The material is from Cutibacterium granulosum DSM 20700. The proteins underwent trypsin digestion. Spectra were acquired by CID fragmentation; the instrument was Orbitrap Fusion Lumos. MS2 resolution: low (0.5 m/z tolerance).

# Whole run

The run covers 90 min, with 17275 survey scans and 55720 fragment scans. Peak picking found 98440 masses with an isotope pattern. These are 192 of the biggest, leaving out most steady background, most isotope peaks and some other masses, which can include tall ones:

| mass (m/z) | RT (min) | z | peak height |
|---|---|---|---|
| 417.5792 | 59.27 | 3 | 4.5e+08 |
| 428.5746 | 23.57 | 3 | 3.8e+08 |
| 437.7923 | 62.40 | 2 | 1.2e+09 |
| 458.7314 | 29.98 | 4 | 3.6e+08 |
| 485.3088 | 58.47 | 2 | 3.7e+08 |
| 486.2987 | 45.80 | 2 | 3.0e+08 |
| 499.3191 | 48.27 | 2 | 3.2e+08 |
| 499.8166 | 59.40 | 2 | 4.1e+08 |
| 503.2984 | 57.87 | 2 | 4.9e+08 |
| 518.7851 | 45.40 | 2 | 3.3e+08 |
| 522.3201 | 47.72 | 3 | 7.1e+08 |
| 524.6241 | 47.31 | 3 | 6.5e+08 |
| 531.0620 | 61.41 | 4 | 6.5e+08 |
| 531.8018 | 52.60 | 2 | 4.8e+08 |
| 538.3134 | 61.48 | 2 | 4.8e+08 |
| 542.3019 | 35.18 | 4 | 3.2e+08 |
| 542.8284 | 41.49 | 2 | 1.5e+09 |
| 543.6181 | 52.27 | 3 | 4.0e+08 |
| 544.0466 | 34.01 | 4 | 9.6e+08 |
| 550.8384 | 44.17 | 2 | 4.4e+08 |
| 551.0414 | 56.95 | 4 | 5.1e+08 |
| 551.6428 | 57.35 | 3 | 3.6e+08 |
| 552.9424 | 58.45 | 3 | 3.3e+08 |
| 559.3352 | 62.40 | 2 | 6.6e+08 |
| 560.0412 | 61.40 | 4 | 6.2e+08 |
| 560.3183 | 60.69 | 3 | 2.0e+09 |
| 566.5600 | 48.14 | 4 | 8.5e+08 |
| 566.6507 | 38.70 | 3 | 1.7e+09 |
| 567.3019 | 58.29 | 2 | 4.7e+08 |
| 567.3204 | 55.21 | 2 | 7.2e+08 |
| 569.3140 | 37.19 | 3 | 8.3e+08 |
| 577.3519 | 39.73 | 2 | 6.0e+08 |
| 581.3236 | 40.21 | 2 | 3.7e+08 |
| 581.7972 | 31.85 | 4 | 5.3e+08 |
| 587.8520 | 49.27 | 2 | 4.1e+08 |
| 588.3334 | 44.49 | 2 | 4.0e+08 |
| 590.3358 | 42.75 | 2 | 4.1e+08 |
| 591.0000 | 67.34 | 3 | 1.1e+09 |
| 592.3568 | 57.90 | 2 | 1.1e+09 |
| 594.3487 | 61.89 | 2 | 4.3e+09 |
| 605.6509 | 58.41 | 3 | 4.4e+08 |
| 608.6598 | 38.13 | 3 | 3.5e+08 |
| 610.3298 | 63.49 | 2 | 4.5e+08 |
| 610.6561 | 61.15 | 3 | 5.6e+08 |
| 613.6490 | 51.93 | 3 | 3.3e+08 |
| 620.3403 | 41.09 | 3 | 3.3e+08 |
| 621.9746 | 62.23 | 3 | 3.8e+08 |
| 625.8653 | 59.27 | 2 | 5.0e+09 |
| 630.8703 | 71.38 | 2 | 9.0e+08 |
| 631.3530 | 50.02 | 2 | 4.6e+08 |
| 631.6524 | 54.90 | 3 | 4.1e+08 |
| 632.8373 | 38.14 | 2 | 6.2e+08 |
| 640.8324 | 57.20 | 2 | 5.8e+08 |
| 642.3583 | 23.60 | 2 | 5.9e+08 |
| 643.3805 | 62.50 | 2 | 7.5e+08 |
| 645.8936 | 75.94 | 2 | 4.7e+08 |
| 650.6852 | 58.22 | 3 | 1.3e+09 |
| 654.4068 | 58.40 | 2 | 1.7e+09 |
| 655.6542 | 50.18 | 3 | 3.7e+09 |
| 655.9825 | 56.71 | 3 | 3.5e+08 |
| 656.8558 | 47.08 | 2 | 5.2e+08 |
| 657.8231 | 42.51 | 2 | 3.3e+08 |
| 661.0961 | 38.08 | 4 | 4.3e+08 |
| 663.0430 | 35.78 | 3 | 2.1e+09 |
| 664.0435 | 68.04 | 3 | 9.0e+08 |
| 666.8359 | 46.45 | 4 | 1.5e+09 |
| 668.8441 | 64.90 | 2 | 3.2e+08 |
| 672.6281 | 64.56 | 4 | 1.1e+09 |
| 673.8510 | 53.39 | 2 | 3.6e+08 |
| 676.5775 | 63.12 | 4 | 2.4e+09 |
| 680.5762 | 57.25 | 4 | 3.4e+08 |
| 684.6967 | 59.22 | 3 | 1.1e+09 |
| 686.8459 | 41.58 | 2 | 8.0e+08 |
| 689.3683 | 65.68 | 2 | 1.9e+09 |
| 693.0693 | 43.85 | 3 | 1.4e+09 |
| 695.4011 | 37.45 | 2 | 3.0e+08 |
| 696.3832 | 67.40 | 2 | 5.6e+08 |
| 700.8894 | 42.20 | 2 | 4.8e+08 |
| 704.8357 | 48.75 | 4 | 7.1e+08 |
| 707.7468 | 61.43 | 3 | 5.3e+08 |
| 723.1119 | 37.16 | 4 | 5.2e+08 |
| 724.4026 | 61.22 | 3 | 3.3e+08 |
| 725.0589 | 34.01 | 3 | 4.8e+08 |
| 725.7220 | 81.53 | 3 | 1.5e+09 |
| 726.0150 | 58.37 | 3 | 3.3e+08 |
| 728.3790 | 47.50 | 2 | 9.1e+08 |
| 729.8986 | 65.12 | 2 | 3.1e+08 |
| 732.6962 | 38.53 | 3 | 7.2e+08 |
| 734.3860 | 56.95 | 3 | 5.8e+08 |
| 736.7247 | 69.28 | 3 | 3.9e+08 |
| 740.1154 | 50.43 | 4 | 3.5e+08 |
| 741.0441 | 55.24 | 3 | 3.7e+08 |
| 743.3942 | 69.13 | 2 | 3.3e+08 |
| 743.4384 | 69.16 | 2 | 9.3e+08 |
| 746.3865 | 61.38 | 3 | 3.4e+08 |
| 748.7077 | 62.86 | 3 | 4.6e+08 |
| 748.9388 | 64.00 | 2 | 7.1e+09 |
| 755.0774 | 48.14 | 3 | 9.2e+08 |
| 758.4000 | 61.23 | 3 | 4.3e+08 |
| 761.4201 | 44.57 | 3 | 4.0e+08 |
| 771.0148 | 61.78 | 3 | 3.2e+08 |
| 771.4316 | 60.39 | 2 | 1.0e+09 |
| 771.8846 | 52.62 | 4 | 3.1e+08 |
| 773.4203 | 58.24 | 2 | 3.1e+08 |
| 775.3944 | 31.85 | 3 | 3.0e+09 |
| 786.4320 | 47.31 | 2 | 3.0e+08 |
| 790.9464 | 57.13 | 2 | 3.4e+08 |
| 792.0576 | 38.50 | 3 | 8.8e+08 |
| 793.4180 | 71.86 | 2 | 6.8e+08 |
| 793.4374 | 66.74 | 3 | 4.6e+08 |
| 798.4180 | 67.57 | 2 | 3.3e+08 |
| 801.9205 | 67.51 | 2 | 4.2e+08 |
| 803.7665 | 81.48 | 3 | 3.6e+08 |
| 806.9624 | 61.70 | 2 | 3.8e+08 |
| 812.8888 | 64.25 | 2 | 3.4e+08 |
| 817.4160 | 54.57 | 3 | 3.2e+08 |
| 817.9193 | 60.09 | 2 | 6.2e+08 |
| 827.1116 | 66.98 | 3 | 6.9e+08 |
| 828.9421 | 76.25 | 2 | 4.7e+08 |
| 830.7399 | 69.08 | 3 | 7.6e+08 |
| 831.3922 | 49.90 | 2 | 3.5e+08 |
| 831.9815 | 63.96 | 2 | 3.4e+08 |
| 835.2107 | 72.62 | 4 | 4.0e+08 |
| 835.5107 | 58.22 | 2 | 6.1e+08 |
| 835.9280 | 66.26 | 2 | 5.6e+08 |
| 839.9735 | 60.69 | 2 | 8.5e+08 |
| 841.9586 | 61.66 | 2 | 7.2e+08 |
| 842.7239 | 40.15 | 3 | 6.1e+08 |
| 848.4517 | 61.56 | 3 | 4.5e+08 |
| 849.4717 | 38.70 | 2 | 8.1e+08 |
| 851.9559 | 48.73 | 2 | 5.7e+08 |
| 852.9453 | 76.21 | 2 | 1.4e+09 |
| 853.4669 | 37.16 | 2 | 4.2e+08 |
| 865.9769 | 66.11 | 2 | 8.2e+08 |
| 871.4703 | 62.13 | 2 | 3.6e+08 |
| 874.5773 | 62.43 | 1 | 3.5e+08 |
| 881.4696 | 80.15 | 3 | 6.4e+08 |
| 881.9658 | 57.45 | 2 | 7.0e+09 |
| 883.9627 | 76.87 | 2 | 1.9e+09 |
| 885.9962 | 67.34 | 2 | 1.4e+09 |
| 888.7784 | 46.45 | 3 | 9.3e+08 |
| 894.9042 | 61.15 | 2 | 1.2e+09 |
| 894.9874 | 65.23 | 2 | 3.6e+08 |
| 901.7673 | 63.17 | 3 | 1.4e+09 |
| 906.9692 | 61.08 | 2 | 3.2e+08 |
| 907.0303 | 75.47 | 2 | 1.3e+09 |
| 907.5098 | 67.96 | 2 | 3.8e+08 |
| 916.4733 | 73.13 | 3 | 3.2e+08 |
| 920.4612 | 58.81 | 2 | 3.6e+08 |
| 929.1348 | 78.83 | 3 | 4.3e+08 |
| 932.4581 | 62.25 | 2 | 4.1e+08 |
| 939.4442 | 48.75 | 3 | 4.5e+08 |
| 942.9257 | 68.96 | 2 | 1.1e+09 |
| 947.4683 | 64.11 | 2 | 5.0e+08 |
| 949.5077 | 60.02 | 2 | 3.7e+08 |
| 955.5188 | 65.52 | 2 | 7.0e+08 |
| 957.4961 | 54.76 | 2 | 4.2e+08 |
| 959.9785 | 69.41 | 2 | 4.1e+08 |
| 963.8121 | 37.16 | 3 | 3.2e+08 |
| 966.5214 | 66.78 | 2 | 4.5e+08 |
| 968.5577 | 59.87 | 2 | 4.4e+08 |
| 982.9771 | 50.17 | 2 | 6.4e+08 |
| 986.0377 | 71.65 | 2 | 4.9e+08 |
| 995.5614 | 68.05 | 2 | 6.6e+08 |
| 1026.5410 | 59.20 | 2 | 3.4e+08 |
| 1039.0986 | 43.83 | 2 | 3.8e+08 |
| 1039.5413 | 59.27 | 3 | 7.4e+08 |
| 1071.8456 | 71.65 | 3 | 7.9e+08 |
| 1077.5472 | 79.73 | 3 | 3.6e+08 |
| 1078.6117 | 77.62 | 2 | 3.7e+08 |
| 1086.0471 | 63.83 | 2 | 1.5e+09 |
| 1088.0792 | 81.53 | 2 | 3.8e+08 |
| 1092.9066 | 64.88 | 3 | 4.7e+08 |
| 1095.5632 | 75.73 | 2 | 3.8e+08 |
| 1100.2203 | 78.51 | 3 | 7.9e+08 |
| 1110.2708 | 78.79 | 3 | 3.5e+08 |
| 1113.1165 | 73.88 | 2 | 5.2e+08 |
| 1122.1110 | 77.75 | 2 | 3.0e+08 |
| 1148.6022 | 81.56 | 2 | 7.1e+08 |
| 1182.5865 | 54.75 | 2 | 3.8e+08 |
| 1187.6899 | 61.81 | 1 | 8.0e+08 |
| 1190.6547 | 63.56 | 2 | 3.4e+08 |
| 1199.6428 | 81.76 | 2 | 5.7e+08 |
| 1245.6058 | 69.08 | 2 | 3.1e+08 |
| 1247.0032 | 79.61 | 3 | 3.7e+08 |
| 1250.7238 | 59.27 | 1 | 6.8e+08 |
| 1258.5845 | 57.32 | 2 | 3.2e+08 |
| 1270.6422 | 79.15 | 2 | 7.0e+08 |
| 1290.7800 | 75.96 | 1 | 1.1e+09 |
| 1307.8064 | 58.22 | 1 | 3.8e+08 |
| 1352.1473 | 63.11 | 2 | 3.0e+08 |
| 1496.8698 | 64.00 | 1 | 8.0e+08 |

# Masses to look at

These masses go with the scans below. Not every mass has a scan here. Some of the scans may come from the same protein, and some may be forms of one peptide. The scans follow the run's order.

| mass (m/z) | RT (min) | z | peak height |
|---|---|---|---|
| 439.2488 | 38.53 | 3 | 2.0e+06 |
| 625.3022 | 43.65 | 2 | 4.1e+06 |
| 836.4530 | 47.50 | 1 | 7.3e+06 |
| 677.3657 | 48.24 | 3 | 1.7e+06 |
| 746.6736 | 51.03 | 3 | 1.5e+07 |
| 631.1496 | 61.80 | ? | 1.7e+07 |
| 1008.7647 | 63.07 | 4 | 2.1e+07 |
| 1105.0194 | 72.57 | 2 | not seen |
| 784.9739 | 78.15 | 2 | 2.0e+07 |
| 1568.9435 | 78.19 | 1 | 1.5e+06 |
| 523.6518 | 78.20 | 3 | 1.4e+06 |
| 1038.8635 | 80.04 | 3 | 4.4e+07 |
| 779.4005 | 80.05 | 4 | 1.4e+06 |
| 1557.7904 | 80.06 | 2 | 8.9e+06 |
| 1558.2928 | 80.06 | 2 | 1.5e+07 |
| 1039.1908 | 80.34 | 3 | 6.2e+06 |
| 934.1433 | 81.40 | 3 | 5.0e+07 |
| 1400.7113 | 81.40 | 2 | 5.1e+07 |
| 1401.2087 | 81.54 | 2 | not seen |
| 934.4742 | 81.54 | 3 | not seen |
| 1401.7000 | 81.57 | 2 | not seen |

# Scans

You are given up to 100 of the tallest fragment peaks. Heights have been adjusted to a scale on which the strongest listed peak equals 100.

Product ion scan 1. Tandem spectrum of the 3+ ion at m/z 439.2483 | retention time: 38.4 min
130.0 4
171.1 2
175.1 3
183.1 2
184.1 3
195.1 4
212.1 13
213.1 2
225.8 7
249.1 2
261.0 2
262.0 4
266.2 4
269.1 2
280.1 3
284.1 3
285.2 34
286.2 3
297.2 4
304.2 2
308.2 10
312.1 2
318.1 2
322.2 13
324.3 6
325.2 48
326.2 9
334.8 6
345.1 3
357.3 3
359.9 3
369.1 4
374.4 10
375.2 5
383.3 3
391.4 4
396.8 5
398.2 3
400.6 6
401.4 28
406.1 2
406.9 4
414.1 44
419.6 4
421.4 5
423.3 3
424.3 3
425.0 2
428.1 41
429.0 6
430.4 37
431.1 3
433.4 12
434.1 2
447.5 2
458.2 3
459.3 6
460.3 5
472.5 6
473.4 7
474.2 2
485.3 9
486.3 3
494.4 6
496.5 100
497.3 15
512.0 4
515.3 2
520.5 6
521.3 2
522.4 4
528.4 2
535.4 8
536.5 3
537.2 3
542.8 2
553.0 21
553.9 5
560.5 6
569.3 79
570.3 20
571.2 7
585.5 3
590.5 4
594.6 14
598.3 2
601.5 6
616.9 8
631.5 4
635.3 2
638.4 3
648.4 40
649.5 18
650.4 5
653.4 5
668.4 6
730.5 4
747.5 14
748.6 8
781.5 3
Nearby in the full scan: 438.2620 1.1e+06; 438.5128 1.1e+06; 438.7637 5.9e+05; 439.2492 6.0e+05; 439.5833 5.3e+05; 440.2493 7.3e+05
Best match: NPIPIIVPC[+57.0215]HR - 0.99
Protein: methylated-DNA--[protein]-cysteine S-methyltransferase (H641_05756, U1FBI7)
Peak assignments: 175.1 [y1], 312.1 [y2], 569.3 [y4], 285.2 [y4++], 668.4 [y5], 781.5 [y6], 496.5 [y8++], 553.0 [y9++], 401.4 [y10+++], 212.1 [b2], 325.2 [b3], 535.4 [b5], 648.4 [b6], 747.5 [b7], 374.4 [b7++], 308.2 [b3-NH3], 414.1 [b8-H2O++], 184.1 [a2], 297.2 [a3], 433.4 [precursor-H2O+++], 536.5 [b5 iso1], 570.3 [y4 iso1], 649.5 [b6 iso1], 748.6 [b7 iso1]

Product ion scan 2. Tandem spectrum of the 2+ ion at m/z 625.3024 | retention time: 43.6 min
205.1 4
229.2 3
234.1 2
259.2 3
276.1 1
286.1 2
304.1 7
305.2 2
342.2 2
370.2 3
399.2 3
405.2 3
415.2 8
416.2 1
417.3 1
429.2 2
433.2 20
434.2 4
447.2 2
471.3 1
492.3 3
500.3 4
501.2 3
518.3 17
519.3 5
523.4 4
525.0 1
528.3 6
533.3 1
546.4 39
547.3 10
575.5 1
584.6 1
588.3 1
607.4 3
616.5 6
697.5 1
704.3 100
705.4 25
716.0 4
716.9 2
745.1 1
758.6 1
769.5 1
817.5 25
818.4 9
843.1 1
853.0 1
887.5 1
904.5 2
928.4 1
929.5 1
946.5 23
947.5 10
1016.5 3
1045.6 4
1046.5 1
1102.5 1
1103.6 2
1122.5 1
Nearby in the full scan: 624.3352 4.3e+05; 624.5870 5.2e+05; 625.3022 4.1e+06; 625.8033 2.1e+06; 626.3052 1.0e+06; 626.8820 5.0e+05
Best match: FGVEIPDEESK - 0.99
Protein: Acyl carrier protein (acpP, U1F344)
Peak assignments: 492.3 [y4], 607.4 [y5], 704.3 [y6], 817.5 [y7], 946.5 [y8], 1045.6 [y9], 523.4 [y9++], 205.1 [b2], 433.2 [b4], 546.4 [b5], 1016.5 [b9], 415.2 [b4-H2O], 528.3 [b5-H2O], 405.2 [a4], 518.3 [a5], 616.5 [precursor-H2O++], 416.2 [b4-H2O iso1], 434.2 [b4 iso1], 547.3 [b5 iso1], 705.4 [y6 iso1], 818.4 [y7 iso1], 947.5 [y8 iso1], 1046.5 [y9 iso1]

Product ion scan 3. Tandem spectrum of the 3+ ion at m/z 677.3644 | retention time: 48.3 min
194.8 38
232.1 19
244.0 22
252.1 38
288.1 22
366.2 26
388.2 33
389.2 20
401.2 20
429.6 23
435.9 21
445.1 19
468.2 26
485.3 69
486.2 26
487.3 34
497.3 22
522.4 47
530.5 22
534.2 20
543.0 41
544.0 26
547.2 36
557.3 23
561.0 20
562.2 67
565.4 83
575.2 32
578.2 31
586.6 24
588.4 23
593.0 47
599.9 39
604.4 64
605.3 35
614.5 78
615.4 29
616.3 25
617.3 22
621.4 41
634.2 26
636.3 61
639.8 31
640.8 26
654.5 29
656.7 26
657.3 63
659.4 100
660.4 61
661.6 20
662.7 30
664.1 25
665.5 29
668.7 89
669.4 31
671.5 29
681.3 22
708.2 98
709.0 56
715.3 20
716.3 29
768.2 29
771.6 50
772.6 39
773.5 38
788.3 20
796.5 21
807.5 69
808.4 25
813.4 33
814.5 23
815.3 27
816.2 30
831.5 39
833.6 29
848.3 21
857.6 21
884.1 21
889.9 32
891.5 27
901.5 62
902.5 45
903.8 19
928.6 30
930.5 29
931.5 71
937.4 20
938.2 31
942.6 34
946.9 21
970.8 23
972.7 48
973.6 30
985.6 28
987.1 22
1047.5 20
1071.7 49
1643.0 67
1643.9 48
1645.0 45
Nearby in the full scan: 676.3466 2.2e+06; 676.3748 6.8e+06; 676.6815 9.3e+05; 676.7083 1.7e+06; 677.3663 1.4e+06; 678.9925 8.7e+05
Best match: RFLLELEAVQEQAN[+0.9840]GRR - 0.98
Protein: methylated-DNA--[protein]-cysteine S-methyltransferase (H641_05756, U1FBI7)
Peak assignments: 388.2 [y3], 194.8 [y3++], 831.5 [y7], 565.4 [y10++], 807.5 [y14++], 937.4 [y16++], 530.5 [b4], 659.4 [b5], 901.5 [b7], 972.7 [b8], 487.3 [b8++], 1071.7 [b9], 1643.0 [b14], 928.6 [b16++], 485.3 [y4-H2O], 671.5 [precursor-H2O+++], 486.2 [y4-H2O iso1], 902.5 [b7 iso1], 973.6 [b8 iso1], 1643.9 [b14 iso1]

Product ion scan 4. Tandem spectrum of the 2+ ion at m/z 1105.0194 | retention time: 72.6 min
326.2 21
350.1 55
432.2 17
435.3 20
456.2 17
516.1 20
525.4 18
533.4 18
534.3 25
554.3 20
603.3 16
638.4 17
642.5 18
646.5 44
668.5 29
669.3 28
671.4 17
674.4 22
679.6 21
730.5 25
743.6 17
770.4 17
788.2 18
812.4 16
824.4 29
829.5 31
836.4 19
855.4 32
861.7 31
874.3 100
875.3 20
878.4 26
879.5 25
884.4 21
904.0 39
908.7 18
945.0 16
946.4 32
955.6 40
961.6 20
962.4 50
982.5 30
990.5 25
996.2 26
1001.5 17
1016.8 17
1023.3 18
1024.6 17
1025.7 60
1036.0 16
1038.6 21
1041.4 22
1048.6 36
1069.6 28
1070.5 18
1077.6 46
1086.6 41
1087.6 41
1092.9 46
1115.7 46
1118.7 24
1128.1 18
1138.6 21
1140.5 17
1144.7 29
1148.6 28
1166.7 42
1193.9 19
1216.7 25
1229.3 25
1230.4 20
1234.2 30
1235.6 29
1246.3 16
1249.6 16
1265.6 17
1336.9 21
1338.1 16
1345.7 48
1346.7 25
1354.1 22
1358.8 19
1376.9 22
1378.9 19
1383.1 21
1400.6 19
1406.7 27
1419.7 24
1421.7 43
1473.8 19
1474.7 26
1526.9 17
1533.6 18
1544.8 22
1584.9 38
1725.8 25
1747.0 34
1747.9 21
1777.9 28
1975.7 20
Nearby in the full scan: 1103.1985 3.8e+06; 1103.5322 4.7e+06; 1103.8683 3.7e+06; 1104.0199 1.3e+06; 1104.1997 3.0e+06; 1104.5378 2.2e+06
Best match: SFDIPLDWSADTGSALTC[+57.0215]PR - 0.99
Protein: methylated-DNA--[protein]-cysteine S-methyltransferase (H641_05756, U1FBI7)
Peak assignments: 432.2 [y3], 533.4 [y4], 646.5 [y5], 861.7 [y8], 962.4 [y9], 1077.6 [y10], 1148.6 [y11], 1235.6 [y12], 1421.7 [y13], 1747.0 [y16], 874.3 [y16++], 350.1 [b3], 788.2 [b7], 1777.9 [b17], 770.4 [b7-H2O], 1474.7 [b14-H2O], 435.3 [a4], 1747.9 [y16 iso1]

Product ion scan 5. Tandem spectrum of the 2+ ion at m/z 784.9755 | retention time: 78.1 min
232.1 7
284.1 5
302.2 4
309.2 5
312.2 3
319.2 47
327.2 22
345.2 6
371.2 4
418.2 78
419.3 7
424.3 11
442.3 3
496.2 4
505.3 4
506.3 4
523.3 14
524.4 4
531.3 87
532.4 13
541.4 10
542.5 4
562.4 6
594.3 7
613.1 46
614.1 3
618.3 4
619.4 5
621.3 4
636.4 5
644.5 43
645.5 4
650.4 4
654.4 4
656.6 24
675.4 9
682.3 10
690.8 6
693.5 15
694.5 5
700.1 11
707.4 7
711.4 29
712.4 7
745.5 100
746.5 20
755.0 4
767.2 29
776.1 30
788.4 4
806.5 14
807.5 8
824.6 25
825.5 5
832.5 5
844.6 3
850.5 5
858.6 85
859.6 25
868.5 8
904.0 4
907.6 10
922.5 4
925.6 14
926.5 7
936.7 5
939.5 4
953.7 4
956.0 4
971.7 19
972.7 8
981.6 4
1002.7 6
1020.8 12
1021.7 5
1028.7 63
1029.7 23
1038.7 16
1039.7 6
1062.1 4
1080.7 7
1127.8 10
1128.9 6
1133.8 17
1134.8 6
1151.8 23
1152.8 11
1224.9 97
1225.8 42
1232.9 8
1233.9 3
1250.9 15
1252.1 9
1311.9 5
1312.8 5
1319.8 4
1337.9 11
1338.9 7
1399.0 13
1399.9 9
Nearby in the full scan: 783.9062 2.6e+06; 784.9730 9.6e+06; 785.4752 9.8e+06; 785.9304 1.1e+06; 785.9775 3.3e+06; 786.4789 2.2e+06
Best match: AVSSPVGLLTLIVSGR - 0.99
Protein: methylated-DNA--[protein]-cysteine S-methyltransferase (H641_05756, U1FBI7)
Peak assignments: 232.1 [y2], 319.2 [y3], 418.2 [y4], 531.3 [y5], 644.5 [y6], 745.5 [y7], 858.6 [y8], 971.7 [y9], 1028.7 [y10], 1127.8 [y11], 1224.9 [y12], 613.1 [y12++], 1311.9 [y13], 656.6 [y13++], 1399.0 [y14], 700.1 [y14++], 345.2 [b4], 442.3 [b5], 541.4 [b6], 711.4 [b8], 824.6 [b9], 925.6 [b10], 1038.7 [b11], 1151.8 [b12], 1250.9 [b13], 1337.9 [b14], 302.2 [y3-NH3], 953.7 [y9-H2O], 327.2 [b4-H2O], 424.3 [b5-H2O], 523.3 [b6-H2O], 693.5 [b8-H2O], 806.5 [b9-H2O], 907.6 [b10-H2O], 1020.8 [b11-H2O], 1133.8 [b12-H2O], 1319.8 [b14-H2O], 776.1 [precursor-H2O++], 419.3 [y4 iso1], 524.4 [b6-H2O iso1], 532.4 [y5 iso1], 542.5 [b6 iso1], 645.5 [y6 iso1], 694.5 [b8-H2O iso1], 712.4 [b8 iso1], 746.5 [y7 iso1], 807.5 [b9-H2O iso1], 825.5 [b9 iso1], 859.6 [y8 iso1], 926.5 [b10 iso1], 972.7 [y9 iso1], 1021.7 [b11-H2O iso1], 1029.7 [y10 iso1], 1039.7 [b11 iso1], 1128.9 [y11 iso1], 1134.8 [b12-H2O iso1], 1152.8 [b12 iso1], 1225.8 [y12 iso1], 1252.1 [b13 iso1], 1312.8 [y13 iso1], 1338.9 [b14 iso1], 1399.9 [y14 iso1]

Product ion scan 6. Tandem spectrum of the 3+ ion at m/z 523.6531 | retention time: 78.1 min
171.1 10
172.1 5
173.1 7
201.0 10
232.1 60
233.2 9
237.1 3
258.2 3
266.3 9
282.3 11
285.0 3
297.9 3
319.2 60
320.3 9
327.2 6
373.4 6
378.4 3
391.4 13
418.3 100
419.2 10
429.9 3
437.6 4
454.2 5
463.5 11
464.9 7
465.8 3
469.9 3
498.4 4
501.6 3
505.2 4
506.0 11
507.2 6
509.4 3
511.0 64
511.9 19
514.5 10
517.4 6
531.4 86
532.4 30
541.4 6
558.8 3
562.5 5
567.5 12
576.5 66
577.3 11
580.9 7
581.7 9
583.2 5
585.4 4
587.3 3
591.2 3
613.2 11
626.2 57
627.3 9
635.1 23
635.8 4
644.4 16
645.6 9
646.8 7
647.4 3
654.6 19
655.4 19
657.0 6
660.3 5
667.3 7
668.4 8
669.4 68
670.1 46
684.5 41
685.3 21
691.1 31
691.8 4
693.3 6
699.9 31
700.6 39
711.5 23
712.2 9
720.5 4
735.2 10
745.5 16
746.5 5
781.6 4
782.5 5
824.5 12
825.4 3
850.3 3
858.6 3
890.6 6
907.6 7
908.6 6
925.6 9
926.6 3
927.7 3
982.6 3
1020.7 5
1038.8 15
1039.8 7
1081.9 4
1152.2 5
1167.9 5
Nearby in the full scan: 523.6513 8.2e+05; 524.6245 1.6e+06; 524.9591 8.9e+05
Same neutral mass as scan 5, at another charge and at about the same time. The peaks in common include scan 5's y3, y4, y5, y6, y7, y8, y12++ and y14++.
Best match: AVSSPVGLLTLIVSGR - 0.99
Protein: methylated-DNA--[protein]-cysteine S-methyltransferase (H641_05756, U1FBI7)
Peak assignments: 232.1 [y2], 319.2 [y3], 418.3 [y4], 531.4 [y5], 266.3 [y5++], 644.4 [y6], 745.5 [y7], 858.6 [y8], 429.9 [y8++], 613.2 [y12++], 699.9 [y14++], 171.1 [b2], 258.2 [b3], 541.4 [b6], 711.5 [b8], 824.5 [b9], 925.6 [b10], 463.5 [b10++], 1038.8 [b11], 576.5 [b12++], 626.2 [b13++], 669.4 [b14++], 506.0 [y10-H2O++], 691.1 [y14-H2O++], 327.2 [b4-H2O], 907.6 [b10-H2O], 1020.7 [b11-H2O], 511.0 [b11-H2O++], 567.5 [b12-H2O++], 419.2 [y4 iso1], 532.4 [y5 iso1], 746.5 [y7 iso1], 825.4 [b9 iso1], 926.6 [b10 iso1], 1039.8 [b11 iso1]

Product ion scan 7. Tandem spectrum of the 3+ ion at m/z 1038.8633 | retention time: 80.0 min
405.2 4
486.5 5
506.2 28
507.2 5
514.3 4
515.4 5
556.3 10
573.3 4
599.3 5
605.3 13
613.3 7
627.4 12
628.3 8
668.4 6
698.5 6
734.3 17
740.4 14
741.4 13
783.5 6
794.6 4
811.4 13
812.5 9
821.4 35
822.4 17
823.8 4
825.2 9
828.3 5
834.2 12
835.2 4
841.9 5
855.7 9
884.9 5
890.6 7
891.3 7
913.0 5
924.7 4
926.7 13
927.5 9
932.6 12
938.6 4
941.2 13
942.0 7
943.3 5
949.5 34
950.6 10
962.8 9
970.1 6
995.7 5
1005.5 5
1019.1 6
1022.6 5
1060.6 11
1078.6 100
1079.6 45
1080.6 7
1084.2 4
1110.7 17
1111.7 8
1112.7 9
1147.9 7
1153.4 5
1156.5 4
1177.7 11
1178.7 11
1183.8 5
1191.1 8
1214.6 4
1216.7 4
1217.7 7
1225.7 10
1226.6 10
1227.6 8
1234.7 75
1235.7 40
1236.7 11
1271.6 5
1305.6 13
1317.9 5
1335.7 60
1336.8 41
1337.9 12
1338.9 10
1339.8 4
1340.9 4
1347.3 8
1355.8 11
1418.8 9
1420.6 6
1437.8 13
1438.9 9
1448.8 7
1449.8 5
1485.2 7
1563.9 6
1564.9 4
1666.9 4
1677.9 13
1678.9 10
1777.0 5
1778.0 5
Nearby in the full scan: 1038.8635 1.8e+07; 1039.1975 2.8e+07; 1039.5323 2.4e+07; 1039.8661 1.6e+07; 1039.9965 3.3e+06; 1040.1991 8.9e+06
Best match: ADKAQILADLADIVNDITGVEQSEVTEEK - 0.99
Protein: Acyl carrier protein (acpP, U1F344)
Peak assignments: 405.2 [y3], 506.2 [y4], 605.3 [y5], 734.3 [y6], 821.4 [y7], 949.5 [y8], 1078.6 [y9], 1177.7 [y10], 1234.7 [y11], 1335.7 [y12], 668.4 [y12++], 1448.8 [y13], 1563.9 [y14], 1677.9 [y15], 1777.0 [y16], 514.3 [b5], 627.4 [b6], 740.4 [b7], 811.4 [b8], 926.7 [b9], 1110.7 [b11], 1225.7 [b12], 1437.8 [b14], 1666.9 [b16], 834.2 [b16++], 890.6 [b17++], 941.2 [b18++], 1019.1 [b20++], 1147.9 [b22++], 1191.1 [b23++], 1305.6 [b25++], 1355.8 [b26++], 1060.6 [y9-H2O], 1217.7 [y11-NH3], 1022.6 [b10-NH3], 825.2 [b16-H2O++], 507.2 [y4 iso1], 812.5 [b8 iso1], 822.4 [y7 iso1], 927.5 [b9 iso1], 950.6 [y8 iso1], 1079.6 [y9 iso1], 1111.7 [b11 iso1], 1235.7 [y11 iso1], 1336.8 [y12 iso1], 1438.9 [b14 iso1], 1449.8 [y13 iso1], 1564.9 [y14 iso1], 1678.9 [y15 iso1], 1778.0 [y16 iso1]

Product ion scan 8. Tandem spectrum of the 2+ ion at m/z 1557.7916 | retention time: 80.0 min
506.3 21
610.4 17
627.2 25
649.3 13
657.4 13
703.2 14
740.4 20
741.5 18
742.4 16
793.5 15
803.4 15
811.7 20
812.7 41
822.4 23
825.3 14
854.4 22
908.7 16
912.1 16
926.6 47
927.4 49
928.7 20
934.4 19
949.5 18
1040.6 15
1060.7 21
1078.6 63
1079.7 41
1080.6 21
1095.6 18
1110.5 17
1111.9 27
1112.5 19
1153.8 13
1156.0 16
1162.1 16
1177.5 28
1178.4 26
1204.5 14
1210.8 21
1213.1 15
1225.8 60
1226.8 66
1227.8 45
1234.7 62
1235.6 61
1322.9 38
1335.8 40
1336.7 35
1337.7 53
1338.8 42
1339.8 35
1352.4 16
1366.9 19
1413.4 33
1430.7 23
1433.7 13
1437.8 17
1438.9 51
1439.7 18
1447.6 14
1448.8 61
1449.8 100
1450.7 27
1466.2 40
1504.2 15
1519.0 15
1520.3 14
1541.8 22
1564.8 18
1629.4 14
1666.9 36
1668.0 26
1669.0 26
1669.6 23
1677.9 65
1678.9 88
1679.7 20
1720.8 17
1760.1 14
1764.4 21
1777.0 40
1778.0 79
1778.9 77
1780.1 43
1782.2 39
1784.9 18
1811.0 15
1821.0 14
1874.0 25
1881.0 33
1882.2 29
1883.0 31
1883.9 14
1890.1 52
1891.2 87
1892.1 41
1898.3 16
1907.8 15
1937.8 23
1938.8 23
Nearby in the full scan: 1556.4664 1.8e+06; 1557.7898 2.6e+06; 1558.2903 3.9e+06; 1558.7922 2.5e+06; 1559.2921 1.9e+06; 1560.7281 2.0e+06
The same neutral mass as scan 7, at another charge and at about the same time. Shared peaks include scan 7's y4, y8, y9, y11, y12, y13, y15 and y16.
Best match: ADKAQILADLADIVNDITGVEQSEVTEEK - 0.99
Protein: Acyl carrier protein (acpP, U1F344)
Peak assignments: 506.3 [y4], 949.5 [y8], 1078.6 [y9], 1234.7 [y11], 1335.8 [y12], 1448.8 [y13], 1677.9 [y15], 1777.0 [y16], 1890.1 [y17], 811.7 [b8], 926.6 [b9], 1225.8 [b12], 1437.8 [b14], 1666.9 [b16], 1881.0 [b18], 610.4 [b6-NH3], 908.7 [b9-H2O], 1079.7 [y9 iso1], 1336.7 [y12 iso1], 1668.0 [b16 iso1], 1882.2 [b18 iso1]

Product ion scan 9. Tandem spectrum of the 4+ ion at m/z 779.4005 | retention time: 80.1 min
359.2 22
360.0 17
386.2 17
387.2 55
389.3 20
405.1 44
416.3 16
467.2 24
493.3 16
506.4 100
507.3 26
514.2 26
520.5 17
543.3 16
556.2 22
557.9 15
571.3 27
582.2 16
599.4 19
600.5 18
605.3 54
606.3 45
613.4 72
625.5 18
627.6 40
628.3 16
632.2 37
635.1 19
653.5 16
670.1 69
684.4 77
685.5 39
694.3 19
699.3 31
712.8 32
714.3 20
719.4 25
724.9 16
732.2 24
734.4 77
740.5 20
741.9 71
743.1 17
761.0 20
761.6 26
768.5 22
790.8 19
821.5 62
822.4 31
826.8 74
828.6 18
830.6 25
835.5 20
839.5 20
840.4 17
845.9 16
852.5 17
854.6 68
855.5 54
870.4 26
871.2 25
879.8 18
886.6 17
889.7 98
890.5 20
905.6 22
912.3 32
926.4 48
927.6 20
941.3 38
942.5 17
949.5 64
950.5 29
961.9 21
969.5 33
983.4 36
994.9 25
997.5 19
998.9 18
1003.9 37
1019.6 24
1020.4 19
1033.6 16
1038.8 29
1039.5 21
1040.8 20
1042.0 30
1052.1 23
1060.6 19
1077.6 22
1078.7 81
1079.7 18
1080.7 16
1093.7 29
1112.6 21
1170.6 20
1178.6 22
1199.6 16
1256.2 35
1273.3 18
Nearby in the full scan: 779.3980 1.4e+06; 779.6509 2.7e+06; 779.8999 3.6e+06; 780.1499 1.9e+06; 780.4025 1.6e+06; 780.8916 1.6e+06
Same neutral mass as scan 8, in a different charge state and at about the same time. Shared peaks include that scan's b9, y4, y8 and y9.
Best match: ADKAQILADLADIVNDITGVEQSEVTEEK - 0.99
Protein: Acyl carrier protein (acpP, U1F344)
Peak assignments: 405.1 [y3], 506.4 [y4], 605.3 [y5], 734.4 [y6], 821.5 [y7], 949.5 [y8], 1078.7 [y9], 839.5 [y15++], 1038.8 [y19++], 386.2 [b4], 514.2 [b5], 627.6 [b6], 740.5 [b7], 926.4 [b9], 1039.5 [b10], 520.5 [b10++], 613.4 [b12++], 670.1 [b13++], 719.4 [b14++], 941.3 [b18++], 969.5 [b19++], 507.3 [y4 iso1], 822.4 [y7 iso1], 950.5 [y8 iso1], 1079.7 [y9 iso1]

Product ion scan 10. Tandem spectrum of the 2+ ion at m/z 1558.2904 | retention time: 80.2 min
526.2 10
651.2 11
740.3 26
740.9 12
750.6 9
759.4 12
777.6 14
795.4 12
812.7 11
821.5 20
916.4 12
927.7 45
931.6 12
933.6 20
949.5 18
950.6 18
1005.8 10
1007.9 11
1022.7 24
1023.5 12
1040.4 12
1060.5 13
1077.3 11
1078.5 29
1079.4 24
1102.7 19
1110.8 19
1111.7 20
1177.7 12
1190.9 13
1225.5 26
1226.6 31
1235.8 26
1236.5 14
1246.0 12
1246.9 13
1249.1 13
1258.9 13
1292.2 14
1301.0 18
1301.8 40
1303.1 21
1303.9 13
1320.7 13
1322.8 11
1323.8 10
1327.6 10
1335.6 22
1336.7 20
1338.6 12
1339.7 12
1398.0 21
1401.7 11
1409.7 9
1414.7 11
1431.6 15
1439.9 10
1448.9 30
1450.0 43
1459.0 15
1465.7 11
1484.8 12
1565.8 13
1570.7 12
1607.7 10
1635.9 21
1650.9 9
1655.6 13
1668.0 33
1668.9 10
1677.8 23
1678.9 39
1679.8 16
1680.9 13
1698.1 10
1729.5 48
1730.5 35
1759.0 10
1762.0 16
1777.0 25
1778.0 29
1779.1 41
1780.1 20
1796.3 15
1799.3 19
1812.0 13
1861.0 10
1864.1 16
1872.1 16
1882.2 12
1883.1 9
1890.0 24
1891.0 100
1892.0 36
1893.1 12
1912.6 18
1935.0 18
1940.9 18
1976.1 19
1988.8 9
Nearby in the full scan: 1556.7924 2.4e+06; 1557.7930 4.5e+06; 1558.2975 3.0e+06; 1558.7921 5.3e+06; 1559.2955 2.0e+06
Compared with scan 9, this peptide measures about 0.99 Da heavier. The peaks in common include that scan's y7, y8 and y9.
Best match: ADKAQ[+0.9840]ILADLADIVNDITGVEQSEVTEEK - 0.90
Protein: Acyl carrier protein (acpP, U1F344)
Peak assignments: 821.5 [y7], 949.5 [y8], 1078.5 [y9], 1177.7 [y10], 1335.6 [y12], 1448.9 [y13], 1677.8 [y15], 1777.0 [y16], 1890.0 [y17], 812.7 [b8], 927.7 [b9], 1040.4 [b10], 1111.7 [b11], 1226.6 [b12], 1668.0 [b16], 1882.2 [b18], 931.6 [y8-H2O], 795.4 [b8-NH3], 1022.7 [b10-H2O], 1322.8 [b13-NH3], 1650.9 [b16-NH3], 1864.1 [b18-H2O], 1079.4 [y9 iso1], 1323.8 [b13-NH3 iso1], 1336.7 [y12 iso1], 1668.9 [b16 iso1], 1778.0 [y16 iso1], 1883.1 [b18 iso1]

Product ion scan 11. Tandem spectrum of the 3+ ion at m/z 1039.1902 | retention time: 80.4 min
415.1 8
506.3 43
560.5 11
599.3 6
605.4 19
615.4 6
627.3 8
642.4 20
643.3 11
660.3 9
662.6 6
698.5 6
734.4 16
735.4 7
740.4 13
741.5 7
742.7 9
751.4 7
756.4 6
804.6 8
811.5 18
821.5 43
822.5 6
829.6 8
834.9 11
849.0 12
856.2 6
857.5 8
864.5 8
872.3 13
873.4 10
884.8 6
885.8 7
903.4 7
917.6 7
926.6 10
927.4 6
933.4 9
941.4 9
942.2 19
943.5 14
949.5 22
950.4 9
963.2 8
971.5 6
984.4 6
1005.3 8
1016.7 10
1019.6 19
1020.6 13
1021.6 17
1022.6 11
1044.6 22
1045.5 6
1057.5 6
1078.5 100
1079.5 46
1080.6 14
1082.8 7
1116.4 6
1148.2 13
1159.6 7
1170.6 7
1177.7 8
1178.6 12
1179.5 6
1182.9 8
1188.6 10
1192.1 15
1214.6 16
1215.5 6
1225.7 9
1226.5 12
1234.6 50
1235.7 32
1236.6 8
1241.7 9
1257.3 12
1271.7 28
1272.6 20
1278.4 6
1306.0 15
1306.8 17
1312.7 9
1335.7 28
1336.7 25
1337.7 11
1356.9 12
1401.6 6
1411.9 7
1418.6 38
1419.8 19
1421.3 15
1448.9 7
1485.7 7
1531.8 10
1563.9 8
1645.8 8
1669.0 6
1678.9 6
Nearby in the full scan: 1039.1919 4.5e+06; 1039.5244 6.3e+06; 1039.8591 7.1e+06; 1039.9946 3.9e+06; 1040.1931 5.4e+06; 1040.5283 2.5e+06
The same neutral mass as scan 10, at another charge and at about the same time. A modification may sit on another residue here, which would move the fragments between the two sites. Shared peaks include that scan's y7, y8, y9, y10, y12 and y13.
Best match: ADKAQILADLADIVN[+0.9840]DITGVEQSEVTEEK - 0.95
Protein: Acyl carrier protein (acpP, U1F344)
Peak assignments: 506.3 [y4], 605.4 [y5], 734.4 [y6], 821.5 [y7], 949.5 [y8], 1078.5 [y9], 1177.7 [y10], 1234.6 [y11], 1335.7 [y12], 1448.9 [y13], 1563.9 [y14], 1678.9 [y15], 1188.6 [y22++], 627.3 [b6], 740.4 [b7], 811.5 [b8], 926.6 [b9], 1225.7 [b12], 941.4 [b18++], 1019.6 [b20++], 1148.2 [b22++], 1306.0 [b25++], 1159.6 [y10-H2O], 1021.6 [b10-H2O], 1411.9 [b27-H2O++], 735.4 [y6 iso1], 741.5 [b7 iso1], 822.5 [y7 iso1], 927.4 [b9 iso1], 950.4 [y8 iso1], 1079.5 [y9 iso1], 1235.7 [y11 iso1], 1336.7 [y12 iso1]

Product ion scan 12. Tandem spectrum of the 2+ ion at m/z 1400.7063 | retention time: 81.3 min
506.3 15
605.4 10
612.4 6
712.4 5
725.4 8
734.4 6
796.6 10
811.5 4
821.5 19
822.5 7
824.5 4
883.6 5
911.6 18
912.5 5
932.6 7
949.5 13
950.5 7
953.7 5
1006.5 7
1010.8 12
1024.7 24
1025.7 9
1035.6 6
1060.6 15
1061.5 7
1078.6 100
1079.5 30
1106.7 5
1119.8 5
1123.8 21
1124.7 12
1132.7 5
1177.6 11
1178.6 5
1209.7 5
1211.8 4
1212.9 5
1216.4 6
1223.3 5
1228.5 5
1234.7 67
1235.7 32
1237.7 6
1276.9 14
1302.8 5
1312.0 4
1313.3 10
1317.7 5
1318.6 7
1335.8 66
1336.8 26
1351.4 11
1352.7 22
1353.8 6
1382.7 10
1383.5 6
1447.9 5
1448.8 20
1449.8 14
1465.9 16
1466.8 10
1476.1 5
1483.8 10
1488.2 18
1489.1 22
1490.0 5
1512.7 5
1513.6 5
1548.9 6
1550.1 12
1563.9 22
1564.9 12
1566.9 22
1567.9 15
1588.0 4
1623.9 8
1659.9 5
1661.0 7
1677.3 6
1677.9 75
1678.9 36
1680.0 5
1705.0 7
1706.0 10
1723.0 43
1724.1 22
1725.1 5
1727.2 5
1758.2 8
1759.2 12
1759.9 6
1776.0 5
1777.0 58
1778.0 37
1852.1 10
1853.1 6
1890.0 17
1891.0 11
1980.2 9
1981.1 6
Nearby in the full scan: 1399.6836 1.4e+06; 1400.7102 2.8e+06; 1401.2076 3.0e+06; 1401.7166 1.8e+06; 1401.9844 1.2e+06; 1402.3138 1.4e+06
Compared with scan 7, this peptide measures about 314.17 Da lighter. Recurring here: that scan's y9, y10, y11, y12, y13, y14, y15 and y16. Moved by the same mass: that scan's b9 to 612.4 (b6 here), b11 to 796.6 (b8 here), b12 to 911.6 (b9 here), b14 to 1123.8 (b11 here), b16 to 1352.7 (b13 here).
Best match: AQILADLADIVNDITGVEQSEVTEEK - 0.99
Protein: Acyl carrier protein (acpP, U1F344)
Peak assignments: 506.3 [y4], 605.4 [y5], 734.4 [y6], 821.5 [y7], 949.5 [y8], 1078.6 [y9], 1177.6 [y10], 1234.7 [y11], 1335.8 [y12], 1448.8 [y13], 1563.9 [y14], 1677.9 [y15], 1777.0 [y16], 1890.0 [y17], 612.4 [b6], 725.4 [b7], 796.6 [b8], 911.6 [b9], 1024.7 [b10], 1123.8 [b11], 1237.7 [b12], 1352.7 [b13], 1465.9 [b14], 1566.9 [b15], 1623.9 [b16], 1723.0 [b17], 1852.1 [b18], 1980.2 [b19], 932.6 [y8-NH3], 1060.6 [y9-H2O], 1317.7 [y12-H2O], 1659.9 [y15-H2O], 1006.5 [b10-H2O], 1106.7 [b11-NH3], 1447.9 [b14-H2O], 1548.9 [b15-H2O], 1705.0 [b17-H2O], 1706.0 [b17-NH3], 883.6 [a9], 1209.7 [a12], 822.5 [y7 iso1], 912.5 [b9 iso1], 950.5 [y8 iso1], 1025.7 [b10 iso1], 1079.5 [y9 iso1], 1124.7 [b11 iso1], 1178.6 [y10 iso1], 1235.7 [y11 iso1], 1336.8 [y12 iso1], 1353.8 [b13 iso1], 1449.8 [y13 iso1], 1466.8 [b14 iso1], 1564.9 [y14 iso1], 1567.9 [b15 iso1], 1678.9 [y15 iso1], 1724.1 [b17 iso1], 1778.0 [y16 iso1], 1853.1 [b18 iso1], 1891.0 [y17 iso1], 1981.1 [b19 iso1]

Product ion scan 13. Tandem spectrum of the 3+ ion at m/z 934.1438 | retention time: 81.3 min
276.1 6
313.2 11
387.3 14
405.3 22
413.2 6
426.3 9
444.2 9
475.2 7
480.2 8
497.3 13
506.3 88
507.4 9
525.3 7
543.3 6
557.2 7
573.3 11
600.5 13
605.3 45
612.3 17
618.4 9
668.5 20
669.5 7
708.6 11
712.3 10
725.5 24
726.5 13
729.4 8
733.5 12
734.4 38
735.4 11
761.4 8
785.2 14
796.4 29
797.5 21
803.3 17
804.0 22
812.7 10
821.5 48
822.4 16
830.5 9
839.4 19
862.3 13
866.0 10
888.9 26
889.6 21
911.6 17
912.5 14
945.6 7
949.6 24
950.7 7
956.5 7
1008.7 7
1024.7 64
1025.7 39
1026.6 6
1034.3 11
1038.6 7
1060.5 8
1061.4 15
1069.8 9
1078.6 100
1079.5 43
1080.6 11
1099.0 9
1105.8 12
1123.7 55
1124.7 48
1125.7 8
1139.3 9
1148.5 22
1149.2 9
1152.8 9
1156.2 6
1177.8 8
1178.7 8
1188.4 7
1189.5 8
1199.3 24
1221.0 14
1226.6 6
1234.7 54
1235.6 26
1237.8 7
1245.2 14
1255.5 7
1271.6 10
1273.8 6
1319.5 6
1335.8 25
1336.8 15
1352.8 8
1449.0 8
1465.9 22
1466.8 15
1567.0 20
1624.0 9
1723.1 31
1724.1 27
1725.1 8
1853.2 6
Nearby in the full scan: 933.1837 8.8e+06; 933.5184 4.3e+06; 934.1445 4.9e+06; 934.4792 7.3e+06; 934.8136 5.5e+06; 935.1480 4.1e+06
The same neutral mass as scan 12, in a different charge state and at about the same time. Recurring here: scan 12's y5, y6, y7, y8, y9, y10, y11 and y12.
Best match: AQILADLADIVNDITGVEQSEVTEEK - 0.99
Protein: Acyl carrier protein (acpP, U1F344)
Peak assignments: 405.3 [y3], 506.3 [y4], 605.3 [y5], 734.4 [y6], 821.5 [y7], 949.6 [y8], 475.2 [y8++], 1078.6 [y9], 1177.8 [y10], 1234.7 [y11], 1335.8 [y12], 839.4 [y15++], 945.6 [y17++], 1038.6 [y19++], 1152.8 [y21++], 1188.4 [y22++], 313.2 [b3], 426.3 [b4], 497.3 [b5], 612.3 [b6], 725.5 [b7], 796.4 [b8], 911.6 [b9], 1024.7 [b10], 1123.7 [b11], 1237.8 [b12], 1352.8 [b13], 1465.9 [b14], 733.5 [b14++], 1567.0 [b15], 1624.0 [b16], 812.7 [b16++], 1723.1 [b17], 862.3 [b17++], 1034.3 [b20++], 1148.5 [b22++], 387.3 [y3-H2O], 1060.5 [y9-H2O], 830.5 [y15-H2O++], 1105.8 [b11-H2O], 1139.3 [b22-H2O++], 507.4 [y4 iso1], 726.5 [b7 iso1], 735.4 [y6 iso1], 822.4 [y7 iso1], 950.7 [y8 iso1], 1025.7 [b10 iso1], 1079.5 [y9 iso1], 1124.7 [b11 iso1], 1235.6 [y11 iso1], 1336.8 [y12 iso1], 1466.8 [b14 iso1], 1724.1 [b17 iso1]

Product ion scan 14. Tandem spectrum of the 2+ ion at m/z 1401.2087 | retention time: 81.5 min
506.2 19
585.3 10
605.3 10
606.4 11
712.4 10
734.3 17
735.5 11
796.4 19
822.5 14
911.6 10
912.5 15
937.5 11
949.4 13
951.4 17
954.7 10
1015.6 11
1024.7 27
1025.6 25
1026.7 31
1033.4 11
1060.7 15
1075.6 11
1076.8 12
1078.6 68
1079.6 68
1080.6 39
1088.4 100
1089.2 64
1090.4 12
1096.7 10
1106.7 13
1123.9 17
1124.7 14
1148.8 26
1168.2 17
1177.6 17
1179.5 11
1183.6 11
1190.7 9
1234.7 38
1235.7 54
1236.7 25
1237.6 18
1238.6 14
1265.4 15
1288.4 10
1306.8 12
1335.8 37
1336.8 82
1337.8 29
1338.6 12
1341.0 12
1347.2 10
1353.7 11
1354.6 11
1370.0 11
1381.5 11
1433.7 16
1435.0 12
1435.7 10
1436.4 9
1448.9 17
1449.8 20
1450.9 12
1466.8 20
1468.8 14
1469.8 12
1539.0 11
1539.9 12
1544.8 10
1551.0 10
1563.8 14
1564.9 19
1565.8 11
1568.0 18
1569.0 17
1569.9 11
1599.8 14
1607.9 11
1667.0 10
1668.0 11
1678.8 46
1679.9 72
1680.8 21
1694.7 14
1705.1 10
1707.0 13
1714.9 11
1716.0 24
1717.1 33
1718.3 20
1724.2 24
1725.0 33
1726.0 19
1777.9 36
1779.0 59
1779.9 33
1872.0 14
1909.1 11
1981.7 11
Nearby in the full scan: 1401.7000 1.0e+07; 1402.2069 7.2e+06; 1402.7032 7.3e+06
Compared with scan 13, the neutral mass is about 0.99 Da heavier. Shared peaks include that scan's y4, y5, y6, y8, y9, y10, y11 and y12.
Best match: AQILADLADIVN[+0.9840]DITGVEQSEVTEEK - 0.98
Protein: Acyl carrier protein (acpP, U1F344)
Peak assignments: 506.2 [y4], 605.3 [y5], 734.3 [y6], 949.4 [y8], 1078.6 [y9], 1177.6 [y10], 1234.7 [y11], 1335.8 [y12], 1563.8 [y14], 1678.8 [y15], 1777.9 [y16], 796.4 [b8], 911.6 [b9], 1024.7 [b10], 1123.9 [b11], 1353.7 [b13], 1466.8 [b14], 1568.0 [b15], 1106.7 [b11-NH3], 1336.8 [b13-NH3], 1449.8 [b14-NH3], 1607.9 [b16-NH3], 1707.0 [b17-NH3], 1539.9 [a15], 1448.9 [y13 or b14-H2O], 1124.7 [b11 iso1], 1337.8 [b13-NH3 iso1], 1354.6 [b13 iso1], 1450.9 [b14-NH3 iso1], 1569.0 [b15 iso1]

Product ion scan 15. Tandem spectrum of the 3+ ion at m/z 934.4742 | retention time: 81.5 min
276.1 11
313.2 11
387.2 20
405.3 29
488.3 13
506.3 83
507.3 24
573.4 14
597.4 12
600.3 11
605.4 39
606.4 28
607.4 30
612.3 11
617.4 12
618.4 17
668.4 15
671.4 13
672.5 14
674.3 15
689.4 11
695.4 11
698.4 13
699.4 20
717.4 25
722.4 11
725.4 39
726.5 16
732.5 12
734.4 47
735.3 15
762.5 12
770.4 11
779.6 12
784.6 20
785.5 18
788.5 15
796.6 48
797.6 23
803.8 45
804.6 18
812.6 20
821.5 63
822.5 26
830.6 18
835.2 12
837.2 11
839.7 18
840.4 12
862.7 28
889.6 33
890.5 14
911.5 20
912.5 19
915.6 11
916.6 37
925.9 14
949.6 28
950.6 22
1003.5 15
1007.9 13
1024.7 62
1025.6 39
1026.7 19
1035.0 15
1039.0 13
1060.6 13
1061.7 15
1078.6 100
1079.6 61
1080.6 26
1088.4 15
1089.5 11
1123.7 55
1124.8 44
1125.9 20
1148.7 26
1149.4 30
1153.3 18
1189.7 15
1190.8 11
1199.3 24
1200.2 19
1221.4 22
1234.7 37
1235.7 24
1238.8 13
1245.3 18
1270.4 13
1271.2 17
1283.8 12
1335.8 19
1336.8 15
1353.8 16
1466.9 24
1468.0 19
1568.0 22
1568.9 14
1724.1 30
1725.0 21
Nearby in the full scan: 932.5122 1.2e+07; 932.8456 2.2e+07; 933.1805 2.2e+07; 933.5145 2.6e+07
Same neutral mass as scan 14, at another charge and at about the same time. Shared peaks include that scan's b14, b15, y4, y5, y6, y8, y9 and y11.
Best match: AQILADLADIVN[+0.9840]DITGVEQSEVTEEK - 0.95
Protein: Acyl carrier protein (acpP, U1F344)
Peak assignments: 276.1 [y2], 405.3 [y3], 506.3 [y4], 605.4 [y5], 734.4 [y6], 821.5 [y7], 949.6 [y8], 1078.6 [y9], 1234.7 [y11], 889.6 [y16++], 1003.5 [y18++], 1039.0 [y19++], 1153.3 [y21++], 1245.3 [y23++], 313.2 [b3], 612.3 [b6], 796.6 [b8], 911.5 [b9], 1024.7 [b10], 1123.7 [b11], 1238.8 [b12], 1353.8 [b13], 1466.9 [b14], 1568.0 [b15], 784.6 [b15++], 1724.1 [b17], 862.7 [b17++], 1148.7 [b22++], 1199.3 [b23++], 488.3 [y4-H2O], 717.4 [y6-NH3], 668.4 [y12++ or b13-H2O++], 1335.8 [y12 or b13-H2O], 507.3 [y4 iso1], 735.3 [y6 iso1], 797.6 [b8 iso1], 822.5 [y7 iso1], 1025.6 [b10 iso1], 1079.6 [y9 iso1], 1124.8 [b11 iso1], 1235.7 [y11 iso1], 1468.0 [b14 iso1], 1568.9 [b15 iso1], 1725.0 [b17 iso1]

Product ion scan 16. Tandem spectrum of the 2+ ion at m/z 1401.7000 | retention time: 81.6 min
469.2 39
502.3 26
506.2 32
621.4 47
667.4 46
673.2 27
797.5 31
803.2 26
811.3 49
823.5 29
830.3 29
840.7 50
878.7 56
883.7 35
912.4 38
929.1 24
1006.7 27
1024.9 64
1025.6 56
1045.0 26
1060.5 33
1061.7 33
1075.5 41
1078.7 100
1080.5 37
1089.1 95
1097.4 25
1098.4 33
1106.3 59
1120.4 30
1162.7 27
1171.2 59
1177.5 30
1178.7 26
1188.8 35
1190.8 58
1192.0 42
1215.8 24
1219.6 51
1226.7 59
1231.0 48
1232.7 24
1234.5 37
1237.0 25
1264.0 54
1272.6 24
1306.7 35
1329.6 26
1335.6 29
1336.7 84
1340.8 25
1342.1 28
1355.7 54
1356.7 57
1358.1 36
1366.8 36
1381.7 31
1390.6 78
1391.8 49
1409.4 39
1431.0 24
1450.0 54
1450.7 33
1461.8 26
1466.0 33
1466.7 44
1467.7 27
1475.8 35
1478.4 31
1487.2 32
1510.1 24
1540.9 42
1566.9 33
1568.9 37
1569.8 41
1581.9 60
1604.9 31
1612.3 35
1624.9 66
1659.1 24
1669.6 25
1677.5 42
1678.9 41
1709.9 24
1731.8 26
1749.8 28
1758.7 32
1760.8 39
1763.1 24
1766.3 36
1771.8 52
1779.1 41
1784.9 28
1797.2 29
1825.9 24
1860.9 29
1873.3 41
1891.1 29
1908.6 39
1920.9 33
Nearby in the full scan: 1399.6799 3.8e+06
Against scan 14, this peptide measures about 0.98 Da heavier. Recurring here: that scan's y4, y9, y10, y11, y12 and y15.
Best match: AQ[+0.9840]ILADLADIVN[+0.9840]DITGVEQSEVTEEK - 0.55
Protein: Acyl carrier protein (acpP, U1F344), if the peptide is right
Peak assignments: 506.2 [y4], 1078.7 [y9], 1177.5 [y10], 1234.5 [y11], 1335.6 [y12], 1678.9 [y15], 1891.1 [y17], 1188.8 [y22++], 797.5 [b8], 912.4 [b9], 1025.6 [b10], 1568.9 [b15], 803.2 [y7-H2O], 1825.9 [a18], 1178.7 [y10 iso1], 1569.8 [b15 iso1]

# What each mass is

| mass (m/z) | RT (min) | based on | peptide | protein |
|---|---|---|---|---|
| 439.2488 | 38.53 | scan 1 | NPIPIIVPC[+57.0215]HR | methylated-DNA--[protein]-cysteine S-methyltransferase (U1FBI7) |
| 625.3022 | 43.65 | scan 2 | FGVEIPDEESK | acpP |
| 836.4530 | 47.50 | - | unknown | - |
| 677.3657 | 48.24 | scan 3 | RFLLELEAVQEQAN[+0.9840]GRR | methylated-DNA--[protein]-cysteine S-methyltransferase (U1FBI7) |
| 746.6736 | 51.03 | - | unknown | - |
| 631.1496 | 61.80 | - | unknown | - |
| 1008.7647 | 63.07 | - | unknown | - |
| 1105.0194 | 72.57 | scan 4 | SFDIPLDWSADTGSALTC[+57.0215]PR | methylated-DNA--[protein]-cysteine S-methyltransferase (U1FBI7) |
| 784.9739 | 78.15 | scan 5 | AVSSPVGLLTLIVSGR | methylated-DNA--[protein]-cysteine S-methyltransferase (U1FBI7) |
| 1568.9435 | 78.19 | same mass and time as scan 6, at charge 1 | AVSSPVGLLTLIVSGR | methylated-DNA--[protein]-cysteine S-methyltransferase (U1FBI7) |
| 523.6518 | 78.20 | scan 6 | AVSSPVGLLTLIVSGR | methylated-DNA--[protein]-cysteine S-methyltransferase (U1FBI7) |
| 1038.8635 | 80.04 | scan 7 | ADKAQILADLADIVNDITGVEQSEVTEEK | acpP |
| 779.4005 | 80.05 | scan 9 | ADKAQILADLADIVNDITGVEQSEVTEEK | acpP |
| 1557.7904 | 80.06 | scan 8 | ADKAQILADLADIVNDITGVEQSEVTEEK | acpP |
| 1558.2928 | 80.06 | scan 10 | ADKAQ[+0.9840]ILADLADIVNDITGVEQSEVTEEK | acpP |
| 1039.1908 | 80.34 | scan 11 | ADKAQILADLADIVN[+0.9840]DITGVEQSEVTEEK | acpP |
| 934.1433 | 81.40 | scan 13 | AQILADLADIVNDITGVEQSEVTEEK | acpP |
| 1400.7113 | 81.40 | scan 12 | AQILADLADIVNDITGVEQSEVTEEK | acpP |
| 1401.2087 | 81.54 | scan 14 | AQILADLADIVN[+0.9840]DITGVEQSEVTEEK | acpP |
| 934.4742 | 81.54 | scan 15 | AQILADLADIVN[+0.9840]DITGVEQSEVTEEK | acpP |
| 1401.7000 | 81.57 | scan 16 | AQ[+0.9840]ILADLADIVN[+0.9840]DITGVEQSEVTEEK (uncertain) | acpP, if the peptide is right |

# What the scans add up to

- Scans 1, 3, 4, 5 and 6: 4 peptides of methylated-DNA--[protein]-cysteine S-methyltransferase (H641_05756, U1FBI7). These scans cover residues 6-21, 80-99, 154-164 and 183-199 of its 199 residues.
- Scans 2, 7, 8, 9, 10, 11, 12, 13, 14 and 15: 3 peptides of Acyl carrier protein (acpP, U1F344). These scans cover residues 2-30 and 54-64 of its 81 residues. Scan 16 may belong here too.